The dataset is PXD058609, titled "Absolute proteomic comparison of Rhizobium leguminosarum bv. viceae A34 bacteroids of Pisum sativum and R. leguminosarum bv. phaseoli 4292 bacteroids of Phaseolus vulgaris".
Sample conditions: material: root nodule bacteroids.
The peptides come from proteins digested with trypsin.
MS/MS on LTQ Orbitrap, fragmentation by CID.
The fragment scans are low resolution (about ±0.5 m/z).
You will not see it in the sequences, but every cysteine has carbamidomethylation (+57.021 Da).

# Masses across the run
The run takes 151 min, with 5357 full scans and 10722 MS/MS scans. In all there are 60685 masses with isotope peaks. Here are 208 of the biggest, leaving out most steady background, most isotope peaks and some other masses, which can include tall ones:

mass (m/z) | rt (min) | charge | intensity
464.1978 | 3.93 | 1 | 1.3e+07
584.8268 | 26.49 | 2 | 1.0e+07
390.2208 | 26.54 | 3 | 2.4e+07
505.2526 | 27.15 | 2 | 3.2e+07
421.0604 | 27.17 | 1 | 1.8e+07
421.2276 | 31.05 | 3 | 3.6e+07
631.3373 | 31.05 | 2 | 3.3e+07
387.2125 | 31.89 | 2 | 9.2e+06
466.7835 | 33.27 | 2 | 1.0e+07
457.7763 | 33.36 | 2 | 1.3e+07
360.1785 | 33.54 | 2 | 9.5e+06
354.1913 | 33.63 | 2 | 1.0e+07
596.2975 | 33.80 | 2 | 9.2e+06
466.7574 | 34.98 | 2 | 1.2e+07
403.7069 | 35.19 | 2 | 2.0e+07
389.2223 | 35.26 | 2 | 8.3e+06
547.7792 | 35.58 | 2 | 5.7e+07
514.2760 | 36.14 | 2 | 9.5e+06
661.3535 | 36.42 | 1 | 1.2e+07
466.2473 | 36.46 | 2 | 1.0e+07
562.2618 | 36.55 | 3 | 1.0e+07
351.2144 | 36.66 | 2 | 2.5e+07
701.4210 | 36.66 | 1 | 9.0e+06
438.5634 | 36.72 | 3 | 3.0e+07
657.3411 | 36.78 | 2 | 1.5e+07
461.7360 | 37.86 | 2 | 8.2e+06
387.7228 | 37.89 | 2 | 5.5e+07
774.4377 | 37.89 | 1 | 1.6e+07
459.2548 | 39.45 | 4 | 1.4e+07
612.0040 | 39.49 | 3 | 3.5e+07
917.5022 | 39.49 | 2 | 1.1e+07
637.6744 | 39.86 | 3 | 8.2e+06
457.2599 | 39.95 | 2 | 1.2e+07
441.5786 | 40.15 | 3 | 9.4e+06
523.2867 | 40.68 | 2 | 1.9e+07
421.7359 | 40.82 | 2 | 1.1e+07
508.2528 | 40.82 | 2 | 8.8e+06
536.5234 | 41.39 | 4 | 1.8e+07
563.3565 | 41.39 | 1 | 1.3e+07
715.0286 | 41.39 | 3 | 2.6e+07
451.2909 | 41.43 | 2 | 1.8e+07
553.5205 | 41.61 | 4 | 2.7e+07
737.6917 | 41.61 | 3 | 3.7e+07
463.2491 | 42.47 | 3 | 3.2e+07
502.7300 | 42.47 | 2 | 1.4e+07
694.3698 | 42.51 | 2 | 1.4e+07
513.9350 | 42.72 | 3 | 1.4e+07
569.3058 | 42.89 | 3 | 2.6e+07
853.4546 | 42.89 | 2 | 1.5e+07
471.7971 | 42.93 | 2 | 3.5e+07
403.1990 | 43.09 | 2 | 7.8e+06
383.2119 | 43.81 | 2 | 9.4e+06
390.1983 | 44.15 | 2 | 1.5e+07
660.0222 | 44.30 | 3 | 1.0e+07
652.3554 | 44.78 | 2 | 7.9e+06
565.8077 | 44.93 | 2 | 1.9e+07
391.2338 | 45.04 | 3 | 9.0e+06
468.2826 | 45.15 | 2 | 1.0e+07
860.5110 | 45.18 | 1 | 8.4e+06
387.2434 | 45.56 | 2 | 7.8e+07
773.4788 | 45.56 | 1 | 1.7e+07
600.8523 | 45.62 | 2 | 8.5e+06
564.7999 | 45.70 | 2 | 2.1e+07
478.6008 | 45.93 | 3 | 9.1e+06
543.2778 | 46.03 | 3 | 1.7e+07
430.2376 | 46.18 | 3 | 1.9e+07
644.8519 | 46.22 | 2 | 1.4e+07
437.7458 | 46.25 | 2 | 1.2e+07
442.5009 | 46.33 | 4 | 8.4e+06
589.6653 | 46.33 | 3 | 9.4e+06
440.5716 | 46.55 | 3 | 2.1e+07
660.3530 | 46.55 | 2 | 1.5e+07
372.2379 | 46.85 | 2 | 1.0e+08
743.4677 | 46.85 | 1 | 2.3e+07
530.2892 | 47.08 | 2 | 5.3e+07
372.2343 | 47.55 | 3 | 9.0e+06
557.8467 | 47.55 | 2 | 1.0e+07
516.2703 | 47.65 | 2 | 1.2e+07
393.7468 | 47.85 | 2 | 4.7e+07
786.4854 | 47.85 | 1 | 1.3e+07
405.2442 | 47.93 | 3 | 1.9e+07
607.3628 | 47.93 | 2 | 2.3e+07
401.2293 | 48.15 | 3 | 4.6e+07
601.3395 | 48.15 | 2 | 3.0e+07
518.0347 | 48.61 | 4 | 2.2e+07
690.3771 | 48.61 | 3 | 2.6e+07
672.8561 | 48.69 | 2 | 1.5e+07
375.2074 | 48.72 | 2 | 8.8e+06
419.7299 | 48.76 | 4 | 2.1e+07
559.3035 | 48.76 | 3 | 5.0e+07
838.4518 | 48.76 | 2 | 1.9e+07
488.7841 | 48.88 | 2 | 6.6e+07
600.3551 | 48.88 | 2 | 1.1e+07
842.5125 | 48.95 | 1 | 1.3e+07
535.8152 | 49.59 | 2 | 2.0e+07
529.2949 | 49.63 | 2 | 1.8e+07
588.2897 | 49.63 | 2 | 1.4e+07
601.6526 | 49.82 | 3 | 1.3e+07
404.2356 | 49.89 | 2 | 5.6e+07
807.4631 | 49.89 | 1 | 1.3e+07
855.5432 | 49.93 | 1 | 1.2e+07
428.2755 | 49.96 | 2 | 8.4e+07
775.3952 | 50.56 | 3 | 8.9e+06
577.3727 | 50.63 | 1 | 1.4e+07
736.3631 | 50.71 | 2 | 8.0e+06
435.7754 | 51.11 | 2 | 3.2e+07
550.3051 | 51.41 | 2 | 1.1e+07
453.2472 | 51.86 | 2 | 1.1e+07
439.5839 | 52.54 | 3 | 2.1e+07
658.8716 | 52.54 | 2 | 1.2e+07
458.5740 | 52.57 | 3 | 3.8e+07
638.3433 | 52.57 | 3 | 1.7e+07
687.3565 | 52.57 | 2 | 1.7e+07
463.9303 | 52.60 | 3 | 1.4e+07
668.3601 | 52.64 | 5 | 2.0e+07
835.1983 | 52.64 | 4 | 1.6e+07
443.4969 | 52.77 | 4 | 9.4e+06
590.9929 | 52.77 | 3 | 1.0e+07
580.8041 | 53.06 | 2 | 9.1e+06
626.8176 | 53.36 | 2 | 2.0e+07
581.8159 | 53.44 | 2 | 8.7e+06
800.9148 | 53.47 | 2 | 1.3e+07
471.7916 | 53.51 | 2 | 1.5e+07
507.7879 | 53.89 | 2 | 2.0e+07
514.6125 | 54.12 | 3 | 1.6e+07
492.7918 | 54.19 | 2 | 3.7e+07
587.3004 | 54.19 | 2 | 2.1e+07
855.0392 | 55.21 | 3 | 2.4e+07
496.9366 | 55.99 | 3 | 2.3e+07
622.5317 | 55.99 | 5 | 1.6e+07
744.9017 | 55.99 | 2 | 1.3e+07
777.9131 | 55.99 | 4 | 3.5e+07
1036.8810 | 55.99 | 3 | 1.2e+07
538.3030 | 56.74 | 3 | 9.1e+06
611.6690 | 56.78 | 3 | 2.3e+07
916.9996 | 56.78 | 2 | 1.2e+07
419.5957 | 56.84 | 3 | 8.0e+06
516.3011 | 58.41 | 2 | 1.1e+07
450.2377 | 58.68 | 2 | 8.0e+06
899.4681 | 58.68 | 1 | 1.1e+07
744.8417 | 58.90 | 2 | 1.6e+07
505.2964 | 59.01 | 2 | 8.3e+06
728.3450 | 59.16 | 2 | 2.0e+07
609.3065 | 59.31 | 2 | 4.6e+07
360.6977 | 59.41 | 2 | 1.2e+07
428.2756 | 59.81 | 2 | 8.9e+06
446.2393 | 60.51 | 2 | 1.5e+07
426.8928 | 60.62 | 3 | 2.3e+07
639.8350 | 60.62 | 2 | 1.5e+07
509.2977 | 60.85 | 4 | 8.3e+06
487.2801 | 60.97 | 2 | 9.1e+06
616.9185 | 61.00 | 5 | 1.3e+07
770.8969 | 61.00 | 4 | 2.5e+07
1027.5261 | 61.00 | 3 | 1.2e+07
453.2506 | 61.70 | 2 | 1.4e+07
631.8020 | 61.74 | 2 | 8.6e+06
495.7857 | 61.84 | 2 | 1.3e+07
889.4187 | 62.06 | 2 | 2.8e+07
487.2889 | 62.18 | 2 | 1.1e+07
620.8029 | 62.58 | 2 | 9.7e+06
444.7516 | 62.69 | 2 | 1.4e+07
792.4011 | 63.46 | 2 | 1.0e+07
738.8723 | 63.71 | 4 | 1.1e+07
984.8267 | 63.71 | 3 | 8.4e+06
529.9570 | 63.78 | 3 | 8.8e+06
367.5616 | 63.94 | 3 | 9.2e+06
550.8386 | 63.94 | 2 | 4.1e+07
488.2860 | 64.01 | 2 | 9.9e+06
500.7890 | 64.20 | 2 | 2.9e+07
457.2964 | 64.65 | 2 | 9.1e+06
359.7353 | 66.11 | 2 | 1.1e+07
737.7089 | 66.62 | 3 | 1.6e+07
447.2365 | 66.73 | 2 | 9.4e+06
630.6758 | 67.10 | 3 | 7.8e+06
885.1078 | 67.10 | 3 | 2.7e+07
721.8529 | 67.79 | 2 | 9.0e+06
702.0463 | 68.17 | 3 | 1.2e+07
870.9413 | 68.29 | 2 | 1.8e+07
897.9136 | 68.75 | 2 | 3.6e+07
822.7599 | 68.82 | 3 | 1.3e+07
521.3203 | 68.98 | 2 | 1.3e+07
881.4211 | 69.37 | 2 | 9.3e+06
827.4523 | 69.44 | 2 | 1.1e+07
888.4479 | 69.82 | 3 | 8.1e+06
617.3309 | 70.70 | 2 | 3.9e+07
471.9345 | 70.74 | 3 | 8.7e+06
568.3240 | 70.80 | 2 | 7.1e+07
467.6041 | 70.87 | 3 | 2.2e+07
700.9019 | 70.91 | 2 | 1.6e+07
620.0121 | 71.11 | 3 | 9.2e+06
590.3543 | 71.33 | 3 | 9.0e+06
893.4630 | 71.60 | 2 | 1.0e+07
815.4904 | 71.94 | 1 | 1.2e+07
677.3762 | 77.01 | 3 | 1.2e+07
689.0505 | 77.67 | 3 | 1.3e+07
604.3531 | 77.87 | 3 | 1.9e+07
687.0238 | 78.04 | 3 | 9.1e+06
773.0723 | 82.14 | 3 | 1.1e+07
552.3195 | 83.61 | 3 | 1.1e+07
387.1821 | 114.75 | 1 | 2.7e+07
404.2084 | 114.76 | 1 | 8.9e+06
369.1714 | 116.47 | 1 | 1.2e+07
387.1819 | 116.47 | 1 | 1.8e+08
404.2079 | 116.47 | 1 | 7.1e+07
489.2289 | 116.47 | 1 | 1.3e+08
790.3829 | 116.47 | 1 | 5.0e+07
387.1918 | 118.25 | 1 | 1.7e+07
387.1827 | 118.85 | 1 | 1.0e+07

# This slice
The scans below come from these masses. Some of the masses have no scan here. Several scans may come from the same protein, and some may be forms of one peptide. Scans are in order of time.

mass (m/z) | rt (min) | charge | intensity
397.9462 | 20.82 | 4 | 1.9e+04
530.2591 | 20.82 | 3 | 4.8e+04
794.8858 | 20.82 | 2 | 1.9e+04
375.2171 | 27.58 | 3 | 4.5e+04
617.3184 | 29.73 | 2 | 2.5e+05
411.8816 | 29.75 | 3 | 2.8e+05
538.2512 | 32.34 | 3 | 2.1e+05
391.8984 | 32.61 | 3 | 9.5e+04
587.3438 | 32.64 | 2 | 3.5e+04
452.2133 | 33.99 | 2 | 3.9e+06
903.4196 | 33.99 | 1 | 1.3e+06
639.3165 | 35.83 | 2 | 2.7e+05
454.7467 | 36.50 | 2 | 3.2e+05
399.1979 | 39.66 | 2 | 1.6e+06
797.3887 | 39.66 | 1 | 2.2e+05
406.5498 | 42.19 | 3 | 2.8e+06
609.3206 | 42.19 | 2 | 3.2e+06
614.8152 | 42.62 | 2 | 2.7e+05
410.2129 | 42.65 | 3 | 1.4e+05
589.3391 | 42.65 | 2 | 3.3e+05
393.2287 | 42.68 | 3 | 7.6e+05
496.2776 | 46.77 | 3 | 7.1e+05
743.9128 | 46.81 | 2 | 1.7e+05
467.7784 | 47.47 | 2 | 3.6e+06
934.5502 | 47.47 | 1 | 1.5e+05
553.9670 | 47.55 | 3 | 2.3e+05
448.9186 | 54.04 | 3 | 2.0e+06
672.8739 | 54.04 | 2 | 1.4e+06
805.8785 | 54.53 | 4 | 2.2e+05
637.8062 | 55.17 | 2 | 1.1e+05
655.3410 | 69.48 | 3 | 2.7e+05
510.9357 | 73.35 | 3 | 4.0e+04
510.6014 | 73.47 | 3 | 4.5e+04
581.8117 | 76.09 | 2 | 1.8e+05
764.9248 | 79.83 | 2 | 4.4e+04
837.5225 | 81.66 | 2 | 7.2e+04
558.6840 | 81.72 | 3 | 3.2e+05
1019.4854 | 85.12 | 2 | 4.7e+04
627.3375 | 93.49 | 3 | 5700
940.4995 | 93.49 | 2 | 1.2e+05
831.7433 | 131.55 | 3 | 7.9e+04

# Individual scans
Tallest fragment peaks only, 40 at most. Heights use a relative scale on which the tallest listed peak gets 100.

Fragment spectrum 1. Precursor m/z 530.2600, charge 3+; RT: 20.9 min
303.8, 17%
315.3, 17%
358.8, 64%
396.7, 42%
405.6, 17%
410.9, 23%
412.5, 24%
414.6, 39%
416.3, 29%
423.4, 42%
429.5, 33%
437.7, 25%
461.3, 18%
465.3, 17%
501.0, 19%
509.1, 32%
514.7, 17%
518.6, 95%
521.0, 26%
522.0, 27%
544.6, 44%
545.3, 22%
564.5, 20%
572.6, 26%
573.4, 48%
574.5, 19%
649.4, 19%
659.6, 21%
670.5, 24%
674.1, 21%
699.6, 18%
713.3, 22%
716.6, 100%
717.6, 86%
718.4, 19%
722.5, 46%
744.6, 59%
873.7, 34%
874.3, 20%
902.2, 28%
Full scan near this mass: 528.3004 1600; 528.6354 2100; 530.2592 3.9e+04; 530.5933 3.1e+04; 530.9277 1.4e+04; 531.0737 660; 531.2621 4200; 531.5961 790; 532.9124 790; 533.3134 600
Call: STRVENGEGDDGKPK (confidence 0.99)
Assignments: 716.6 y(7)+; 358.8 y(7)++; 744.6 b(7)+; 573.4 y(11)++ or b(5)+; 544.6 y(5)+; 423.4 y(8)++; 873.7 b(8)+; 429.5 y(4)+; 509.1 y(10)++; 670.5 b(6)-NH3+; 713.3 b(14)-H2O++; 659.6 y(6)+; 564.5 y(11)-H2O++; 699.6 y(7)-NH3+; 514.7 b(10)-H2O++

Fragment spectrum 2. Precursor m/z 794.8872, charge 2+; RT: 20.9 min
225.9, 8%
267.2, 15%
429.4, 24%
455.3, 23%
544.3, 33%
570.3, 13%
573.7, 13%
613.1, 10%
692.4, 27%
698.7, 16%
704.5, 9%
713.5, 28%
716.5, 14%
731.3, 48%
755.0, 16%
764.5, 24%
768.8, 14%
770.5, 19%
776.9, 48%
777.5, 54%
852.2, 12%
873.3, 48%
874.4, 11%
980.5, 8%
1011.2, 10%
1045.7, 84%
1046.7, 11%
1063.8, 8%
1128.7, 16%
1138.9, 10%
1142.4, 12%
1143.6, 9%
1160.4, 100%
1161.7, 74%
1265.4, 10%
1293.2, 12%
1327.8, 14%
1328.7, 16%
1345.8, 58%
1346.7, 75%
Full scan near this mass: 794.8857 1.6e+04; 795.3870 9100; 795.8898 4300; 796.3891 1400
Same neutral mass as scan 1, in a different charge state and at about the same time. The peaks in common include scan 1's b(8)+, y(4)+, y(5)+ and y(7)+.
Call: STRVENGEGDDGKPK (confidence 0.90)
Assignments: 1160.4 b(11)+; 1045.7 b(10)+; 1345.8 b(13)+; 873.3 b(8)+; 544.3 y(5)+; 429.4 y(4)+; 1128.7 y(11)-NH3+; 1328.7 b(13)-NH3+; 1327.8 b(13)-H2O+; 716.5 y(7)+; 573.7 y(11)++ or b(5)+; 874.4 b(8)+ M+1; 1046.7 b(10)+ M+1

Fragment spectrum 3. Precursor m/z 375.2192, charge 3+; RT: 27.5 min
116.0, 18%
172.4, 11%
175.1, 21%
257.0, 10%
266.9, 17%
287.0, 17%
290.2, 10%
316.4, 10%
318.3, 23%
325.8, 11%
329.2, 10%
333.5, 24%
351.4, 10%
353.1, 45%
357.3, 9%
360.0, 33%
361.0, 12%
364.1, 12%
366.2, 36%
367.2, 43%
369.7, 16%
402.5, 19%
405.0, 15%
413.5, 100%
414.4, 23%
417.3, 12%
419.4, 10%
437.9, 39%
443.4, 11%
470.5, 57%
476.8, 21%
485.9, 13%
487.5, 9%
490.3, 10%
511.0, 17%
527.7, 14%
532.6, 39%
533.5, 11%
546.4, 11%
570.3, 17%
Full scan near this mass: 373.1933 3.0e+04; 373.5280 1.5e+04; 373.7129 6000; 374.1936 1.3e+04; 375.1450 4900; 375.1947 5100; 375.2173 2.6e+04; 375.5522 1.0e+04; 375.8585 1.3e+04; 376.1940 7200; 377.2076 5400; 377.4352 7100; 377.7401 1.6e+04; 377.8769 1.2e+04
Call: no peptide assigned

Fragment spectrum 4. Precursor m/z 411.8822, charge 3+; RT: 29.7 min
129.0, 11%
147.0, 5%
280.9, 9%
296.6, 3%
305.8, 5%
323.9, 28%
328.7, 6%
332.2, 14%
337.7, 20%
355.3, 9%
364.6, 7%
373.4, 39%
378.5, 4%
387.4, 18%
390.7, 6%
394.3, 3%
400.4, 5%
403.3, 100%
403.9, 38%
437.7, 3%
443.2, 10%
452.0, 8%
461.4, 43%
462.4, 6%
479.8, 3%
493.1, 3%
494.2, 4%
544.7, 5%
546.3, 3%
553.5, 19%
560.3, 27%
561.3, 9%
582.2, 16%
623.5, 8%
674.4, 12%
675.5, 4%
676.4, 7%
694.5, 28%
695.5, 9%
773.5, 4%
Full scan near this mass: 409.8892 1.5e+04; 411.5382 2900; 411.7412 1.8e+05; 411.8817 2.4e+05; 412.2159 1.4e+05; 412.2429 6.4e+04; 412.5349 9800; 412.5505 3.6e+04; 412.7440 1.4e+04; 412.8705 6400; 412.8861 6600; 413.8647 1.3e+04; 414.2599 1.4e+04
Call: AGM[+15.9949]RELVEGQK (confidence 0.98)
Assignments: 461.4 y(4)+; 560.3 y(5)+; 337.7 b(6)++ or y(6)++; 553.5 y(9)++; 387.4 b(7)++; 582.2 y(10)++; 332.2 y(3)+; 674.4 b(6)+; 129.0 b(2)+; 280.9 y(5)++; 452.0 b(8)++; 462.4 y(4)+ M+1; 147.0 y(1)+; 675.5 b(6)+ M+1; 773.5 b(7)+; 479.8 y(8)++

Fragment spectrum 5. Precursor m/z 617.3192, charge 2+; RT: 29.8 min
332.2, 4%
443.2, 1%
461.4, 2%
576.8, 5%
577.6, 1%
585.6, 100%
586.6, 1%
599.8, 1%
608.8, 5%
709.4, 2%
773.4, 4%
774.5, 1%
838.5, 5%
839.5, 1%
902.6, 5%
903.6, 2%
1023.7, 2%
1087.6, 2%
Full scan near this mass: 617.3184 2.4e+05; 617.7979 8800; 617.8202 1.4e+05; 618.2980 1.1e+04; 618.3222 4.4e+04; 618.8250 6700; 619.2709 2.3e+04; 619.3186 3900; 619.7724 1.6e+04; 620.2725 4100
Call: AGM[+15.9949]RELVEGQK (confidence 0.90)
Assignments: 902.6 b(8)+; 332.2 y(3)+; 773.4 b(7)+; 903.6 b(8)+ M+1; 774.5 b(7)+ M+1

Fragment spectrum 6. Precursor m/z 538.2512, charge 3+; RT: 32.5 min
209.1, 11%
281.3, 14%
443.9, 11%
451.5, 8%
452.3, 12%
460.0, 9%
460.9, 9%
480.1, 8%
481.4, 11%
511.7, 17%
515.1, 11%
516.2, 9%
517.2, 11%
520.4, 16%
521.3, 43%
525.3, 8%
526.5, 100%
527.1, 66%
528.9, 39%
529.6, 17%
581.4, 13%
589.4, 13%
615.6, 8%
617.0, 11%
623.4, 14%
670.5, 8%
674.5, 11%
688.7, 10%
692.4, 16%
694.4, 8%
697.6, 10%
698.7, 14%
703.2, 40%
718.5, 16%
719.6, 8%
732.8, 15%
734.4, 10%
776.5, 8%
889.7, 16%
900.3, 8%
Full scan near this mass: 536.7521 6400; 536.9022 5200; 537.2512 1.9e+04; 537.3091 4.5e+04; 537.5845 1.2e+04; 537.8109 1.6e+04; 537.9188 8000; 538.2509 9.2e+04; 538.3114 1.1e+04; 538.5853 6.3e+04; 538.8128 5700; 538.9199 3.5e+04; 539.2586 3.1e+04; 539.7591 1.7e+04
Call: no peptide assigned

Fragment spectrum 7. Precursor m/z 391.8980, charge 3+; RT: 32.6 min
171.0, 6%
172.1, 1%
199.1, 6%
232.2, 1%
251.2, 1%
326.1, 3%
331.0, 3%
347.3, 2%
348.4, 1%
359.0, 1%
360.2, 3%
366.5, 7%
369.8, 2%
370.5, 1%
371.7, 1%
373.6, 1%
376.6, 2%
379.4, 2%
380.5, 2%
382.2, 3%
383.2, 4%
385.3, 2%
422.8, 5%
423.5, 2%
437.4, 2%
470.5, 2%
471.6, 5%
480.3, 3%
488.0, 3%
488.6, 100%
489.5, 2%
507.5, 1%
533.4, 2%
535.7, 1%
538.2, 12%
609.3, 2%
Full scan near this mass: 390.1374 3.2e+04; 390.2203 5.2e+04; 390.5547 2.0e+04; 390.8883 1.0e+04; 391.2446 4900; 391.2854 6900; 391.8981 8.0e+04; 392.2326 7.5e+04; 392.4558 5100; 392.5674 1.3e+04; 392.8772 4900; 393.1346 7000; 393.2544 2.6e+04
Call: VVMLAGKDKGR (confidence 0.95)
Assignments: 488.6 y(9)++; 538.2 y(10)++; 366.5 y(7)++; 199.1 b(2)+; 422.8 y(8)++; 360.2 y(3)+

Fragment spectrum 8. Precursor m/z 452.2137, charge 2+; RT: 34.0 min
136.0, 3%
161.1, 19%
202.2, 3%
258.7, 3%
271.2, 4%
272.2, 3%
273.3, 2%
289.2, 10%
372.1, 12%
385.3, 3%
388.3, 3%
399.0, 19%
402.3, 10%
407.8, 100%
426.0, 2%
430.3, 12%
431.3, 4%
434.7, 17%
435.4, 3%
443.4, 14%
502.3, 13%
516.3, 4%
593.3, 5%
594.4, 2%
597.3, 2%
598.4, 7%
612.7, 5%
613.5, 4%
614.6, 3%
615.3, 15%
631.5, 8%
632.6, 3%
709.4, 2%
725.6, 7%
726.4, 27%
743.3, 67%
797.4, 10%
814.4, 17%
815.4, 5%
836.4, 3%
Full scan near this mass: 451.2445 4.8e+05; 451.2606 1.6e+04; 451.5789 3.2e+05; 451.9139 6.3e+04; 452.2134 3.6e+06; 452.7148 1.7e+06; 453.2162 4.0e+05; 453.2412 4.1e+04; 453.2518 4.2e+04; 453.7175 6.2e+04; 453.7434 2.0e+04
Call: NSADNLQAA (confidence 0.99)
Assignments: 743.3 b(7)+; 726.4 b(7)-NH3+; 161.1 y(2)+; 814.4 b(8)+; 615.3 b(6)+; 443.4 prec-H2O++; 502.3 b(5)+; 797.4 b(8)-NH3+; 402.3 y(4)+; 289.2 y(3)+; 598.4 b(6)-NH3+; 815.4 b(8)+ M+1; 516.3 y(5)+; 271.2 y(3)-H2O+; 385.3 y(4)-NH3+; 388.3 b(4)+; 202.2 b(2)+; 597.3 b(6)-H2O+

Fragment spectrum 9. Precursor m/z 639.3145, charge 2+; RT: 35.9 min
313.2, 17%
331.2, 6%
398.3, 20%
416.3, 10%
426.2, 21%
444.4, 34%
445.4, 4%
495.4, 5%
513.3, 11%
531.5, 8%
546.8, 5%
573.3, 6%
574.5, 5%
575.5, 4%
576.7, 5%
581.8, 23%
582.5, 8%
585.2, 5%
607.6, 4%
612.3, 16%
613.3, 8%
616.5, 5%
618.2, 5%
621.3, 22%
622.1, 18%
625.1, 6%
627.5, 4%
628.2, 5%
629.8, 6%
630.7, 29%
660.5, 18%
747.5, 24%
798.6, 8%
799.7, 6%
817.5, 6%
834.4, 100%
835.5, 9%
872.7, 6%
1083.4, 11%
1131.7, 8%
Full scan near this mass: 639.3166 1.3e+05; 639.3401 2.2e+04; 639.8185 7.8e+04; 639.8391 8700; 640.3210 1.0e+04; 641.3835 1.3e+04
Call: ESNISSSEPTVK (confidence 0.99)
Assignments: 834.4 y(8)+ or b(8)+; 444.4 y(4)+ or b(4)+; 630.7 prec-H2O++; 747.5 y(7)+; 426.2 b(4)-H2O+; 660.5 y(6)+; 313.2 b(3)-H2O+; 513.3 b(5)-H2O+; 416.3 a(4)+; 573.3 y(5)+; 331.2 b(3)+; 618.2 b(6)+

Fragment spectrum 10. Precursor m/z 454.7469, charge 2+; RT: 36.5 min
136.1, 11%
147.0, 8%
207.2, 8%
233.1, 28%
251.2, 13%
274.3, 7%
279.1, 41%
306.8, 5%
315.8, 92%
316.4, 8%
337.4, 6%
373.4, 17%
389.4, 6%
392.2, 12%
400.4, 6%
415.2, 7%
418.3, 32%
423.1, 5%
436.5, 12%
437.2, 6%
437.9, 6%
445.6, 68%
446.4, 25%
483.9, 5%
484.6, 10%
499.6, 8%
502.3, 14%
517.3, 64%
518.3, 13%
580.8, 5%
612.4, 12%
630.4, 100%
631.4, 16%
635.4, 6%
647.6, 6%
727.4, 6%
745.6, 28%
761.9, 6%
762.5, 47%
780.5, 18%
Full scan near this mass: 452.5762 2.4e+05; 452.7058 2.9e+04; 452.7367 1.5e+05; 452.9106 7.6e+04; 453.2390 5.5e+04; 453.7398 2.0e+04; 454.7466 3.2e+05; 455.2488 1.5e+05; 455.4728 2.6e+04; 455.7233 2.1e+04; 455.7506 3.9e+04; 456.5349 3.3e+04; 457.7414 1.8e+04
Call: YDLVRDK (confidence 0.95)
Assignments: 630.4 y(5)+; 315.8 y(5)++; 445.6 prec-H2O++; 517.3 y(4)+; 762.5 b(6)+; 279.1 b(2)+; 418.3 y(3)+; 745.6 y(6)+; 373.4 y(6)++; 631.4 y(5)+ M+1; 251.2 a(2)+; 518.3 y(4)+ M+1; 612.4 y(5)-H2O+; 392.2 b(3)+; 147.0 y(1)+; 727.4 y(6)-H2O+; 647.6 b(5)+

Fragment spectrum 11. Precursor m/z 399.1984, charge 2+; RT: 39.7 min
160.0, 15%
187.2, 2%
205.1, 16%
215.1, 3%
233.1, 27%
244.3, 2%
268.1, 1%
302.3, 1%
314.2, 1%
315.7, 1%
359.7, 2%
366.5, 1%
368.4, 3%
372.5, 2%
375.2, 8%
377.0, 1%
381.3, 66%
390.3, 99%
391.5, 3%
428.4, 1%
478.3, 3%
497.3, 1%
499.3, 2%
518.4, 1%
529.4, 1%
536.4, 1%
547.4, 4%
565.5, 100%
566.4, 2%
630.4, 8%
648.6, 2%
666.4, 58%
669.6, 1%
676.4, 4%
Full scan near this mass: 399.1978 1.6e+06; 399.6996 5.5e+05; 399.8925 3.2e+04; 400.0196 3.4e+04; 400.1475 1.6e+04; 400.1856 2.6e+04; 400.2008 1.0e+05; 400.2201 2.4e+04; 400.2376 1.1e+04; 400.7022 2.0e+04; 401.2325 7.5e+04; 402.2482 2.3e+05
Call: MTSSFPK (confidence 0.95)
Assignments: 565.5 y(5)+; 390.3 prec-H2O++; 666.4 y(6)+; 233.1 b(2)+; 205.1 a(2)+; 547.4 y(5)-H2O+; 215.1 b(2)-H2O+; 478.3 y(4)+; 244.3 y(2)+; 648.6 y(6)-H2O+; 566.4 y(5)+ M+1

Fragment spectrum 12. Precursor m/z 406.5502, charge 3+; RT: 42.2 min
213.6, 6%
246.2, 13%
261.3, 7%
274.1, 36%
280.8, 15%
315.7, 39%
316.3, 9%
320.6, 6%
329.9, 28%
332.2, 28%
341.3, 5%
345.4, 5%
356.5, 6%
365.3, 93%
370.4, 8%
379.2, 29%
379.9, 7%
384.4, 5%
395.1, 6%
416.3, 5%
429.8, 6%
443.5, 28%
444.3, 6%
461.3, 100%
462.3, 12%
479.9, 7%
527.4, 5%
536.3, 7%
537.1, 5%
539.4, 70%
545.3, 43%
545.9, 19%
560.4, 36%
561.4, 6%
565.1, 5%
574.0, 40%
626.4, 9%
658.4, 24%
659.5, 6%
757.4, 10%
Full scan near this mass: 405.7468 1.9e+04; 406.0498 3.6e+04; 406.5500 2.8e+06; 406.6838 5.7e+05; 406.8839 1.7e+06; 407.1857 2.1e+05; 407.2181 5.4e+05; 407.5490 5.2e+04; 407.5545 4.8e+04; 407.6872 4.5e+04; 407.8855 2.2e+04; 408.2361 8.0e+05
Compared with scan 4, the neutral mass is about 16.00 Da lighter. Shared peaks include scan 4's y(3)+, y(4)+, y(5)+, y(5)++ and y(8)++. Moved by the same mass, divided by the ion's charge: that scan's b(6)+ to 658.4, b(7)+ to 757.4, b(7)++ to 379.2, b(8)++ to 443.5, y(10)++ to 574.0.
Call: AGMRELVEGQK (confidence 0.99)
Assignments: 461.3 y(4)+; 545.3 b(5)+ or y(9)++; 574.0 y(10)++; 560.4 y(5)+; 379.2 b(7)++; 329.9 b(6)++; 332.2 y(3)+; 443.5 b(8)++; 658.4 b(6)+; 280.8 y(5)++; 462.3 y(4)+ M+1; 757.4 b(7)+; 479.9 y(8)++; 659.5 b(6)+ M+1; 561.4 y(5)+ M+1; 416.3 b(4)+

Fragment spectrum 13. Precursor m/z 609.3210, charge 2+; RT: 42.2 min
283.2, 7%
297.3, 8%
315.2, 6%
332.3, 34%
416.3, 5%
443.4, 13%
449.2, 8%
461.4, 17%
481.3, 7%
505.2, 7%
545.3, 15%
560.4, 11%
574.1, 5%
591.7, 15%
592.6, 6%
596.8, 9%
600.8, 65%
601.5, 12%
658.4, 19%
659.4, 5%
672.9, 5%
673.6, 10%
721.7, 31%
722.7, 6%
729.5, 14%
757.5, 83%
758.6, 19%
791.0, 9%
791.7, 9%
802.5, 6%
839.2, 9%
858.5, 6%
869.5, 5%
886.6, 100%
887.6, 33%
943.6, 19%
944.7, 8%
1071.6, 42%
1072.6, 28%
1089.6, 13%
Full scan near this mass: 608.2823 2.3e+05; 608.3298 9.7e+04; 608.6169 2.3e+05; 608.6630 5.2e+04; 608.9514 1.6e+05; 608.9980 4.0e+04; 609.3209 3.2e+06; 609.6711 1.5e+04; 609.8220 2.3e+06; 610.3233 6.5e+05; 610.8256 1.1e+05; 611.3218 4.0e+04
Same neutral mass as scan 12, in a different charge state and at about the same time. Recurring here: scan 12's b(4)+, b(6)+, b(7)+, y(3)+, y(4)+, y(5)+ and y(10)++.
Call: AGMRELVEGQK (confidence 0.99)
Assignments: 886.6 b(8)+; 757.5 b(7)+; 600.8 prec-H2O++; 1071.6 b(10)+; 332.3 y(3)+; 887.6 b(8)+ M+1; 943.6 b(9)+; 658.4 b(6)+; 758.6 b(7)+ M+1; 461.4 y(4)+; 545.3 b(5)+; 443.4 y(4)-H2O+; 1089.6 y(9)+; 560.4 y(5)+; 673.6 y(6)+; 944.7 b(9)+ M+1; 858.5 a(8)+; 802.5 y(7)+; 315.2 y(3)-NH3+; 574.1 y(10)++; 416.3 b(4)+; 869.5 b(8)-NH3+; 659.4 b(6)+ M+1

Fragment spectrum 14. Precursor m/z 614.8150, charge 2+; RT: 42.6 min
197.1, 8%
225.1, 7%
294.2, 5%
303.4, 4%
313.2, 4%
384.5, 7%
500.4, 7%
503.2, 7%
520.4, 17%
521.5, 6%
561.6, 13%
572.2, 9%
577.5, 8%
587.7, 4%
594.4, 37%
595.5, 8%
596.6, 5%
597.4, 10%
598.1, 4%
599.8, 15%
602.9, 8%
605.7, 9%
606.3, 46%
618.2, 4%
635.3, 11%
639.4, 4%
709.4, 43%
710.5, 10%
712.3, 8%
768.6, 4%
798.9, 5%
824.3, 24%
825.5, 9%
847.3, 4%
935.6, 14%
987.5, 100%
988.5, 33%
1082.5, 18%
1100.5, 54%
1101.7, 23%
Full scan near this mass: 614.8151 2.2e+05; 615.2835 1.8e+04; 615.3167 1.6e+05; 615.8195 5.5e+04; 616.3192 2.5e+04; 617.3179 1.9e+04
Call: KIYDDQTAFK (confidence 0.99)
Assignments: 987.5 y(8)+; 1100.5 y(9)+; 709.4 y(6)+; 594.4 y(5)+; 988.5 y(8)+ M+1; 824.3 y(7)+; 1101.7 y(9)+ M+1; 1082.5 b(9)+; 520.4 b(4)+; 935.6 b(8)+; 635.3 b(5)+; 710.5 y(6)+ M+1; 605.7 prec-H2O++; 825.5 y(7)+ M+1; 595.5 y(5)+ M+1; 503.2 b(4)-NH3+; 225.1 b(2)-NH3+; 521.5 b(4)+ M+1; 294.2 y(2)+; 847.3 b(7)-NH3+

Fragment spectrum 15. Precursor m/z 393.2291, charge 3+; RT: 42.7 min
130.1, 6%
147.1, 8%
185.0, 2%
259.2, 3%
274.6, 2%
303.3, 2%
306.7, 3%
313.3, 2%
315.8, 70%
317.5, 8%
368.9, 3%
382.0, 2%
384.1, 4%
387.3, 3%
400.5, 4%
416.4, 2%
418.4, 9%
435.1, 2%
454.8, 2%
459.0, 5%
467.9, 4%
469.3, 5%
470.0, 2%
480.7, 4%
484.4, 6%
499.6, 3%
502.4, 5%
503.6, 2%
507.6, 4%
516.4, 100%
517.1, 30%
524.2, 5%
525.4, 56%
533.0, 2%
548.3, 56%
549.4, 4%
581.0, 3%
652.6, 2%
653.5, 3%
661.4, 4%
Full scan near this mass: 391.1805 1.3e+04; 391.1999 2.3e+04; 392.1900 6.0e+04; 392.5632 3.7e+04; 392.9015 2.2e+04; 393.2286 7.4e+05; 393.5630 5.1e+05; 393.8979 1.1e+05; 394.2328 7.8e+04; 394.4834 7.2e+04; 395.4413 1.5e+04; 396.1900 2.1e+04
Compared with scan 10, this peptide measures about 269.19 Da heavier. The peaks in common include scan 10's y(1)+, y(3)+ and y(5)++. Moved by the same mass: that scan's b(2)+ to 548.3 (b(4)+ here), b(3)+ to 661.4 (b(5)+ here).
Call: IRYDLVRDK (confidence 0.99)
Assignments: 516.4 b(8)++; 315.8 y(5)++; 548.3 b(4)+; 418.4 y(3)+; 147.1 y(1)+; 130.1 y(1)-NH3+; 661.4 b(5)+; 549.4 b(4)+ M+1; 259.2 y(4)++; 533.0 y(8)++

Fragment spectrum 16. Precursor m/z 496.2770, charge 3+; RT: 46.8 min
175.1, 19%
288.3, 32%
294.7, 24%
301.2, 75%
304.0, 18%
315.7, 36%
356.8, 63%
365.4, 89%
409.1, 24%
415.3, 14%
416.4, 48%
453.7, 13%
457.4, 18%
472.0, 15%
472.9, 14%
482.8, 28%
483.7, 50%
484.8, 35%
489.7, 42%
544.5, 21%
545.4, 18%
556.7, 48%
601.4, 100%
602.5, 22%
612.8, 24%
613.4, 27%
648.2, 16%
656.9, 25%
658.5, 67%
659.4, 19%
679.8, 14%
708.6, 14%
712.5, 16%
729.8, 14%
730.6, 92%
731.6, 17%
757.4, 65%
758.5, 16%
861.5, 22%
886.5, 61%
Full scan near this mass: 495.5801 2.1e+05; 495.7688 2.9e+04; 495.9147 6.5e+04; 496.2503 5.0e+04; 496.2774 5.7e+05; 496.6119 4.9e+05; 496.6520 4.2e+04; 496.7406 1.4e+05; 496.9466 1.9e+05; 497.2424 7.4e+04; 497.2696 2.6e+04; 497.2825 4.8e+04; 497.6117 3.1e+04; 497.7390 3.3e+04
Relative to scan 12, the neutral mass is about 269.18 Da heavier. The peaks in common include scan 12's b(6)+ and b(7)+. Moved by the same mass, divided by the ion's charge: scan 12's y(3)+ to 601.4 (y(5)+ here), y(4)+ to 730.6 (y(6)+ here), y(5)++ to 415.3 (y(7)++ here), y(10)++ to 708.6 (y(12)++ here).
Call: AGMRELVEGQKIR (confidence 0.99)
Assignments: 601.4 y(5)+; 730.6 y(6)+; 658.5 b(6)+; 757.4 b(7)+; 886.5 b(8)+; 416.4 y(3)+ or b(4)+; 288.3 y(2)+; 656.9 b(12)++; 602.5 y(5)+ M+1; 544.5 y(4)+; 175.1 y(1)+; 659.4 b(6)+ M+1; 731.6 y(6)+ M+1; 758.5 b(7)+ M+1; 648.2 b(12)-H2O++; 472.0 y(8)++; 679.8 y(11)++; 415.3 y(7)++; 708.6 y(12)++

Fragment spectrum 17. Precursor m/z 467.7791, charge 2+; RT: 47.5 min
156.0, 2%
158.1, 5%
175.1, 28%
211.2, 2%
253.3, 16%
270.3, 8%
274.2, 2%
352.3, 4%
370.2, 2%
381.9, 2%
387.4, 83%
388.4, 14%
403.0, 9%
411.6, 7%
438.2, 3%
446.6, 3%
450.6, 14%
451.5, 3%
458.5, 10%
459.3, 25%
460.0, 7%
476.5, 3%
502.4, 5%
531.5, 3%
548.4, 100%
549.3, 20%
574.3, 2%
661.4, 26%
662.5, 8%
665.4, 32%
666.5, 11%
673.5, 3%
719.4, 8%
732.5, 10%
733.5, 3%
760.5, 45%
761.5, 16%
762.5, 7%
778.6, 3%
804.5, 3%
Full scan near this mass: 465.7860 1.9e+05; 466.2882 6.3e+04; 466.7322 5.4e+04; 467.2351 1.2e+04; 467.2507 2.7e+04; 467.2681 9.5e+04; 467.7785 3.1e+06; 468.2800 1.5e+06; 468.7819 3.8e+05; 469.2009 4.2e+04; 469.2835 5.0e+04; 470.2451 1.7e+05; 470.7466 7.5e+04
Compared with scan 15, the neutral mass is about 243.12 Da lighter. Shared peaks include that scan's b(4)+ and b(5)+. Moved by the same mass: that scan's y(3)+ to 175.1 (y(1)+ here).
Call: IRYDLVR (confidence 0.99)
Assignments: 548.4 b(4)+; 387.4 y(3)+; 760.5 b(6)+; 665.4 y(5)+; 175.1 y(1)+; 661.4 b(5)+; 549.3 b(4)+ M+1; 761.5 b(6)+ M+1; 253.3 b(2)-NH3+; 388.4 y(3)+ M+1; 666.5 y(5)+ M+1; 732.5 a(6)+; 662.5 b(5)+ M+1; 270.3 b(2)+; 502.4 y(4)+; 804.5 y(6)-NH3+; 370.2 y(3)-NH3+; 274.2 y(2)+

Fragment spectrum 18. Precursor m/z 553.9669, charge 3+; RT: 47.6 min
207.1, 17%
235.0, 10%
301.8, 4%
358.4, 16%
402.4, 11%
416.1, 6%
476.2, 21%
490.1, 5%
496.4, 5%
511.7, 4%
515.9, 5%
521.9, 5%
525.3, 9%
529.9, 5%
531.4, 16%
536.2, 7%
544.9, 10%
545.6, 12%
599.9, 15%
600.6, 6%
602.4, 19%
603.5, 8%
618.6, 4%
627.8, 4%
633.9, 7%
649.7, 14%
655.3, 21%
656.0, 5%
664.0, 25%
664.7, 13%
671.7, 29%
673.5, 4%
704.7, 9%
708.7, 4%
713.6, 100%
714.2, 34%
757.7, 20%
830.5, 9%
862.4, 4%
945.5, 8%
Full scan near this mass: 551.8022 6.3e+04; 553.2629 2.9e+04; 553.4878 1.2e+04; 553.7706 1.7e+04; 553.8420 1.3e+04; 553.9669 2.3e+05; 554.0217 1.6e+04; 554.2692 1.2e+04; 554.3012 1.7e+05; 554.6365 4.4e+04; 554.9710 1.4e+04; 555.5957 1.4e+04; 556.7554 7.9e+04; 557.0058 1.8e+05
Call: SFVQRPDDLAEVRK (confidence 0.99)
Assignments: 713.6 y(12)++; 664.0 y(11)++; 476.2 y(12)+++; 757.7 b(13)++; 602.4 y(5)+; 207.1 a(2)+; 531.4 y(4)+; 358.4 b(6)++ or y(6)++; 599.9 y(10)++; 402.4 y(3)+; 235.0 b(2)+; 525.3 y(13)+++; 830.5 b(7)+ or y(7)+; 945.5 y(8)+ or b(8)+; 603.5 y(5)+ M+1; 521.9 y(9)++; 529.9 b(9)++; 301.8 y(5)++

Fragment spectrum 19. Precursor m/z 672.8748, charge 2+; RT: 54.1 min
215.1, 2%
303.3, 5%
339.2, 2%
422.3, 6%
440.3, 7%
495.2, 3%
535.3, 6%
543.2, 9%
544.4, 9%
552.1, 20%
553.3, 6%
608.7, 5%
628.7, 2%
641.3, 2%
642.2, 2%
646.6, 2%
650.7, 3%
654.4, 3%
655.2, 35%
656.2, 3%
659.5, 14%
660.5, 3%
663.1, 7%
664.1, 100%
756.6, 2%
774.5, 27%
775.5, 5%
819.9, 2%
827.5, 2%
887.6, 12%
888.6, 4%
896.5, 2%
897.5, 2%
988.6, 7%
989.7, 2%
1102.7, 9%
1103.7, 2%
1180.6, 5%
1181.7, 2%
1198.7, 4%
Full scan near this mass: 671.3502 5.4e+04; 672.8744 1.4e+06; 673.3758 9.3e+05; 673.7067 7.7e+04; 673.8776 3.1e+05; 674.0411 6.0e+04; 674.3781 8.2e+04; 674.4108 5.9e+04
Call: EINTLDDLKGVK (confidence 0.99)
Assignments: 664.1 prec-H2O++; 774.5 y(7)+; 552.1 y(10)++; 659.5 y(6)+; 887.6 y(8)+; 544.4 y(5)+; 543.2 y(10)-H2O++; 1102.7 y(10)+; 988.6 y(9)+; 440.3 b(4)-H2O+; 553.3 b(5)-H2O+; 303.3 y(3)+; 1180.6 b(11)-H2O+; 608.7 y(11)++; 775.5 y(7)+ M+1; 888.6 y(8)+ M+1; 660.5 y(6)+ M+1; 756.6 y(7)-H2O+; 896.5 b(8)-H2O+; 989.7 y(9)+ M+1; 1103.7 y(10)+ M+1

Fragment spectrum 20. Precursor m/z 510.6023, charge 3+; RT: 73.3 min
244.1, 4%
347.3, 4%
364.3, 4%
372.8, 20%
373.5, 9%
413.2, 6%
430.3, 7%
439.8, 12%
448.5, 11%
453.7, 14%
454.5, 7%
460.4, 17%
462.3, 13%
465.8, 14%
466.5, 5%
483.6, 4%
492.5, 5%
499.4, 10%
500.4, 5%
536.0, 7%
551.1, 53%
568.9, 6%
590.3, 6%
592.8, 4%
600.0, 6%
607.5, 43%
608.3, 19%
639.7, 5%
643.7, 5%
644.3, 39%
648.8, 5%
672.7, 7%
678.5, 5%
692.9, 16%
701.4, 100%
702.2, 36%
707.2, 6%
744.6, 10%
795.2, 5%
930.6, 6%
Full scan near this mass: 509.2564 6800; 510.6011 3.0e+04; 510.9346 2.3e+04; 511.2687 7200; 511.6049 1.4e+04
Call: KDADGLWHFLATR (confidence 0.99)
Assignments: 701.4 y(12)++; 551.1 y(9)++; 607.5 y(5)+; 372.8 y(6)++; 608.3 y(5)+ M+1; 460.4 y(4)+; 465.8 y(7)++; 462.3 b(8)++; 744.6 y(6)+; 536.0 b(9)++; 430.3 b(4)+; 930.6 y(7)+; 678.5 b(12)++; 347.3 y(3)+

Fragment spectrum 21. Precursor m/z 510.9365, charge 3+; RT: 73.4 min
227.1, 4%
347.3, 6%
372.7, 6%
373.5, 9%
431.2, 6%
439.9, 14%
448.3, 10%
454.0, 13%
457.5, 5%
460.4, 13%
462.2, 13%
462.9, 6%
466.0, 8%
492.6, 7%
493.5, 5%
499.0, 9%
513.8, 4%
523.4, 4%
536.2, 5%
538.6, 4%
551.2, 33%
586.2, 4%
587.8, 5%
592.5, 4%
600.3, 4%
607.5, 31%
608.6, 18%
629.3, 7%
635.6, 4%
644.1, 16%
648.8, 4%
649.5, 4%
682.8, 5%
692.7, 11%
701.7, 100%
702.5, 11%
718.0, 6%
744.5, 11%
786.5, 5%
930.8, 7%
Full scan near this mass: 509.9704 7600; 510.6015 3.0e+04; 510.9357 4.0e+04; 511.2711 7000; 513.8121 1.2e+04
Call: KDADGLWHFLATR via the M+1 peak (confidence 0.99)
Assignments: 701.7 y(12)++; 551.2 y(9)++; 607.5 y(5)+; 644.1 y(11)++; 462.2 b(8)++ or y(12)-H2O+++; 460.4 y(4)+; 744.5 y(6)+; 466.0 y(7)++; 347.3 y(3)+; 786.5 b(7)+; 592.5 b(10)++; 227.1 b(2)-NH3+; 600.3 b(6)+

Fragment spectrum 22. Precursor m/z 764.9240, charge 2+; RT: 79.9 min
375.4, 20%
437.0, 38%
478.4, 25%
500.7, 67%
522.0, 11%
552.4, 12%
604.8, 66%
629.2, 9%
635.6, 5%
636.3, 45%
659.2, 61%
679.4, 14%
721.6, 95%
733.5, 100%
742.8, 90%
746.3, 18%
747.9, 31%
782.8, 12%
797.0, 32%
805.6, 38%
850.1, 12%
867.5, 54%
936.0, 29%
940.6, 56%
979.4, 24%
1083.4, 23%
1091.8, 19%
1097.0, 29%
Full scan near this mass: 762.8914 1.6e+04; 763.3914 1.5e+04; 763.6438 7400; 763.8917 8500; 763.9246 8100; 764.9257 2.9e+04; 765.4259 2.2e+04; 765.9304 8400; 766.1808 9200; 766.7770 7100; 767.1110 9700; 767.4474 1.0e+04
Call: no peptide assigned

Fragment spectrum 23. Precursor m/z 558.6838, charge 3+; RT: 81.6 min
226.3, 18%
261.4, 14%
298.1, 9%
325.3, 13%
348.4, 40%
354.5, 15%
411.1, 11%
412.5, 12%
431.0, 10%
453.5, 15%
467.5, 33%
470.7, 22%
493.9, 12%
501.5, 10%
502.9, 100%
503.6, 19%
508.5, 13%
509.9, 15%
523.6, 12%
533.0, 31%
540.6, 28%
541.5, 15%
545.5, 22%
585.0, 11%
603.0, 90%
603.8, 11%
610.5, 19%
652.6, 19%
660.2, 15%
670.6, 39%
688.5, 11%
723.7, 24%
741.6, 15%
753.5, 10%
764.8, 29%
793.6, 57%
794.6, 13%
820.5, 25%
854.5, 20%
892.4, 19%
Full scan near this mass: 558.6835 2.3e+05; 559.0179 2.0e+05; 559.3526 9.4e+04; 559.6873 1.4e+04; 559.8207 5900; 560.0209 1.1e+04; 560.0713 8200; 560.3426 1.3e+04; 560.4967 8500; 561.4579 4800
Call: ERPQVPILALSPIIK (confidence 0.99)
Assignments: 502.9 b(9)++; 603.0 b(11)++; 670.6 y(6)+; 467.5 b(8)++; 533.0 y(10)++; 820.5 b(7)+; 470.7 y(4)+; 854.5 y(8)+; 652.6 y(6)-H2O+; 610.5 b(5)+; 453.5 y(4)-NH3+; 354.5 b(6)++; 741.6 y(7)+; 493.9 b(9)-H2O++; 411.1 b(7)++

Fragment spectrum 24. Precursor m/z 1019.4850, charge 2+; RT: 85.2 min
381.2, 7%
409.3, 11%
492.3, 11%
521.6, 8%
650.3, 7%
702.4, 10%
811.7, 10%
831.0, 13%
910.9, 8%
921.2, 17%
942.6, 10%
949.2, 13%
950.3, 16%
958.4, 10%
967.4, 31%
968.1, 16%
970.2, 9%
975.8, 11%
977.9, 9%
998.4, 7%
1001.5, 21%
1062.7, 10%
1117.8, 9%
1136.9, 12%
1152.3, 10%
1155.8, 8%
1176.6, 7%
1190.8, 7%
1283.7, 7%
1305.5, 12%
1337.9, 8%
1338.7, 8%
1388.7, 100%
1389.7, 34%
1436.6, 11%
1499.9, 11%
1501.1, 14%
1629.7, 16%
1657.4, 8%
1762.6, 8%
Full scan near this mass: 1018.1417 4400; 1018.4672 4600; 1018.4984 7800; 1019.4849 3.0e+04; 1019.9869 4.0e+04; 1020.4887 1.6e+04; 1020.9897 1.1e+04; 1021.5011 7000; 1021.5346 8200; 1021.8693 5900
Call: GFGFIQPDDGSTDVFVHIS (confidence 0.90)
Assignments: 1388.7 y(13)+; 1389.7 y(13)+ M+1; 967.4 b(18)++; 1629.7 y(15)+; 1436.6 b(14)+; 409.3 b(4)+; 1176.6 y(11)+; 650.3 b(6)+; 381.2 a(4)+

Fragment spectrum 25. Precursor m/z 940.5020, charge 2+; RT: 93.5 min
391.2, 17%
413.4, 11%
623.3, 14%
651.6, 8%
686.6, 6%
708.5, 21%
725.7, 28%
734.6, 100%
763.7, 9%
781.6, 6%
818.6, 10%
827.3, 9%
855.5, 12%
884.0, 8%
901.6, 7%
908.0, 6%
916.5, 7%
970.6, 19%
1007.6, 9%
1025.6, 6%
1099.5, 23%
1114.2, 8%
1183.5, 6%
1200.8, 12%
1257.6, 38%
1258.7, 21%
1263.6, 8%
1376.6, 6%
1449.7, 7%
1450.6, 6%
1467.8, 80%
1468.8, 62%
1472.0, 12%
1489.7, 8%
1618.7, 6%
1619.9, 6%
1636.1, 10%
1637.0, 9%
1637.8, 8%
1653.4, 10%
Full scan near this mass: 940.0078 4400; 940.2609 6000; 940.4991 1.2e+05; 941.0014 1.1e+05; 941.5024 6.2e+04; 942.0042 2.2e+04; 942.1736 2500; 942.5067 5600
Call: LIGEPLGTEDFGFIFPK (confidence 0.99)
Assignments: 734.6 y(13)++; 1467.8 y(13)+; 1468.8 y(13)+ M+1; 1257.6 y(11)+; 725.7 y(13)-H2O++; 1099.5 y(9)+; 708.5 y(6)+; 1258.7 y(11)+ M+1; 970.6 y(8)+; 391.2 y(3)+; 623.3 b(6)+; 1200.8 y(10)+; 855.5 y(7)+; 1472.0 b(14)-H2O+; 413.4 b(4)+; 818.6 y(15)-H2O++; 827.3 y(15)++; 1007.6 b(10)-H2O+; 651.6 y(5)+; 1489.7 b(14)+; 884.0 y(16)++; 1449.7 y(13)-H2O+; 1450.6 y(13)-H2O+ M+1; 1183.5 y(10)-NH3+; 1618.7 b(15)-H2O+; 1376.6 b(13)+; 781.6 b(8)+; 1025.6 b(10)+

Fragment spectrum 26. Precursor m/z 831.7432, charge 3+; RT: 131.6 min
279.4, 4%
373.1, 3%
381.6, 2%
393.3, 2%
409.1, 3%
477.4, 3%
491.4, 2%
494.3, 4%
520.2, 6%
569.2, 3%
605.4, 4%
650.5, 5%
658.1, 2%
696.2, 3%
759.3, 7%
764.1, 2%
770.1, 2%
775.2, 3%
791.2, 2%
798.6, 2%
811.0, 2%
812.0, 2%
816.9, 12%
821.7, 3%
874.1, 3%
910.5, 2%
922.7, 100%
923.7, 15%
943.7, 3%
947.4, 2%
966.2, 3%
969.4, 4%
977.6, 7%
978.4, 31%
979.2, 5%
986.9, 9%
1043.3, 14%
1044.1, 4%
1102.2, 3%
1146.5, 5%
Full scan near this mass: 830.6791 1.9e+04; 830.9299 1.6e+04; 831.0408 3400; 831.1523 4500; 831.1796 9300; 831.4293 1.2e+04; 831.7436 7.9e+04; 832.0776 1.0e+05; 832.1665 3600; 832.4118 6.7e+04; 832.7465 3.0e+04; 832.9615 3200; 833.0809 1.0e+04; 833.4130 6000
Call: GFGFIQPDDGSTDVFVHISAVER (confidence 0.90)
Assignments: 922.7 y(17)++; 978.4 y(18)-NH3++; 1043.3 y(19)++; 816.9 y(15)++; 986.9 y(18)++; 977.6 b(9)+; 650.5 b(6)+; 409.1 b(4)+; 874.1 y(16)++

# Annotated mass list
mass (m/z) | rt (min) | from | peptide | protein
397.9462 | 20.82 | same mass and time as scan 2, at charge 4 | STRVENGEGDDGKPK | Rne/Rng family ribonuclease (A0ACD5F946)
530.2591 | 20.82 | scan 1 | STRVENGEGDDGKPK | Rne/Rng family ribonuclease (A0ACD5F946)
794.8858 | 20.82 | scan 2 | STRVENGEGDDGKPK | Rne/Rng family ribonuclease (A0ACD5F946)
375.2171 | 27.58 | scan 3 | not assigned | -
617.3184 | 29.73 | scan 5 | AGM[+15.9949]RELVEGQK | Cold-shock protein (A0ACD5FBT5)
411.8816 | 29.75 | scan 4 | AGM[+15.9949]RELVEGQK | Cold-shock protein (A0ACD5FBT5)
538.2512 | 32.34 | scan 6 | not assigned | -
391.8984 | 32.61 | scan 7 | VVMLAGKDKGR | rplX
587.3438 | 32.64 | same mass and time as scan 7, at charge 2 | VVMLAGKDKGR | rplX
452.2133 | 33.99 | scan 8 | NSADNLQAA | Cold-shock protein (A0ACD5FBT5)
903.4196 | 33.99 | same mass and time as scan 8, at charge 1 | NSADNLQAA | Cold-shock protein (A0ACD5FBT5)
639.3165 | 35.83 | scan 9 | ESNISSSEPTVK | Rne/Rng family ribonuclease (A0ACD5F946)
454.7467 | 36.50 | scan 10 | YDLVRDK | Cold-shock protein (A0ACD5FBT5)
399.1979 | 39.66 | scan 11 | MTSSFPK | TRAP-type mannitol/chloroaromatic compound transport system substrate-binding protein (A0A7W9ZUX5)
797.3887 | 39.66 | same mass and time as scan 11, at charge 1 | MTSSFPK | TRAP-type mannitol/chloroaromatic compound transport system substrate-binding protein (A0A7W9ZUX5)
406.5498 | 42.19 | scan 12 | AGMRELVEGQK | Cold-shock protein (A0ACD5FBT5)
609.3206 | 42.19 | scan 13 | AGMRELVEGQK | Cold-shock protein (A0ACD5FBT5)
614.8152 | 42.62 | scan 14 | KIYDDQTAFK | TRAP-type mannitol/chloroaromatic compound transport system substrate-binding protein (A0A7W9ZUX5)
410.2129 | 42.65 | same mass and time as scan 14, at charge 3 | KIYDDQTAFK | TRAP-type mannitol/chloroaromatic compound transport system substrate-binding protein (A0A7W9ZUX5)
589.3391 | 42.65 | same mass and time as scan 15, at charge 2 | IRYDLVRDK | Cold-shock protein (A0ACD5FBT5)
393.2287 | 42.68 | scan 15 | IRYDLVRDK | Cold-shock protein (A0ACD5FBT5)
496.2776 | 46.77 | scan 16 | AGMRELVEGQKIR | Cold-shock protein (A0ACD5FBT5)
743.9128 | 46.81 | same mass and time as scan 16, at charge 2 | AGMRELVEGQKIR | Cold-shock protein (A0ACD5FBT5)
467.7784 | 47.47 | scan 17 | IRYDLVR | Cold-shock protein (A0ACD5FBT5)
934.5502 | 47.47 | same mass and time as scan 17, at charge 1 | IRYDLVR | Cold-shock protein (A0ACD5FBT5)
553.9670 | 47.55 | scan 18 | SFVQRPDDLAEVRK | Pyruvate kinase (A0A1L3ZFT3)
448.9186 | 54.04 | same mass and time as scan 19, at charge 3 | EINTLDDLKGVK | TRAP-type mannitol/chloroaromatic compound transport system substrate-binding protein (A0A7W9ZUX5)
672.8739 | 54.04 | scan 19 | EINTLDDLKGVK | TRAP-type mannitol/chloroaromatic compound transport system substrate-binding protein (A0A7W9ZUX5)
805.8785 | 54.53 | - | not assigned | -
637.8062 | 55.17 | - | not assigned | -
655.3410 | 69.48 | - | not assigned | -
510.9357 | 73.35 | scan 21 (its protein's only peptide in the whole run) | KDADGLWHFLATR via the M+1 peak | Succinylglutamate desuccinylase / Aspartoacylase family protein (A0A2Z4YKM3) (rests on one peptide)
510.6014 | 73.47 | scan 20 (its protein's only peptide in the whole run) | KDADGLWHFLATR | Succinylglutamate desuccinylase / Aspartoacylase family protein (A0A2Z4YKM3) (rests on one peptide)
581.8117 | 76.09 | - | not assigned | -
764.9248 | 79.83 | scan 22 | not assigned | -
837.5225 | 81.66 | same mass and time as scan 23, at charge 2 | ERPQVPILALSPIIK | Pyruvate kinase (A0A1L3ZFT3)
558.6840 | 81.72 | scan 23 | ERPQVPILALSPIIK | Pyruvate kinase (A0A1L3ZFT3)
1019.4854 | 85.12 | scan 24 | GFGFIQPDDGSTDVFVHIS | Cold-shock protein (A0ACD5FBT5)
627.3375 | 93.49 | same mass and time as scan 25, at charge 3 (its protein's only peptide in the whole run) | LIGEPLGTEDFGFIFPK | Amino acid ABC transporter (A0A179BUS6) (rests on one peptide)
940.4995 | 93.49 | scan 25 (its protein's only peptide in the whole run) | LIGEPLGTEDFGFIFPK | Amino acid ABC transporter (A0A179BUS6) (rests on one peptide)
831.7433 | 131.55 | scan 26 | GFGFIQPDDGSTDVFVHISAVER | Cold-shock protein (A0ACD5FBT5)

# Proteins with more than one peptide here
- Scans 1, 2 and 9: 2 peptides of Rne/Rng family ribonuclease (A4A59_007485, A0ACD5F946). These scans cover residues 919-945 of its 956 residues.
- Scans 4, 5, 8, 10, 12, 13, 15, 16, 17, 24 and 26: 8 peptides of Cold-shock protein (A4A59_004970, A0ACD5FBT5). These scans cover residues 14-56 and 61-69 of its 69 residues.
- Scans 11, 14 and 19: 3 peptides of TRAP-type mannitol/chloroaromatic compound transport system substrate-binding protein (GGE66_003151, A0A7W9ZUX5). These scans cover residues 39-45, 167-178 and 332-341 of its 368 residues.
- Scans 18 and 23: 2 peptides of Pyruvate kinase (BMW22_25305, A0A1L3ZFT3). These scans cover residues 194-207 and 390-404 of its 479 residues.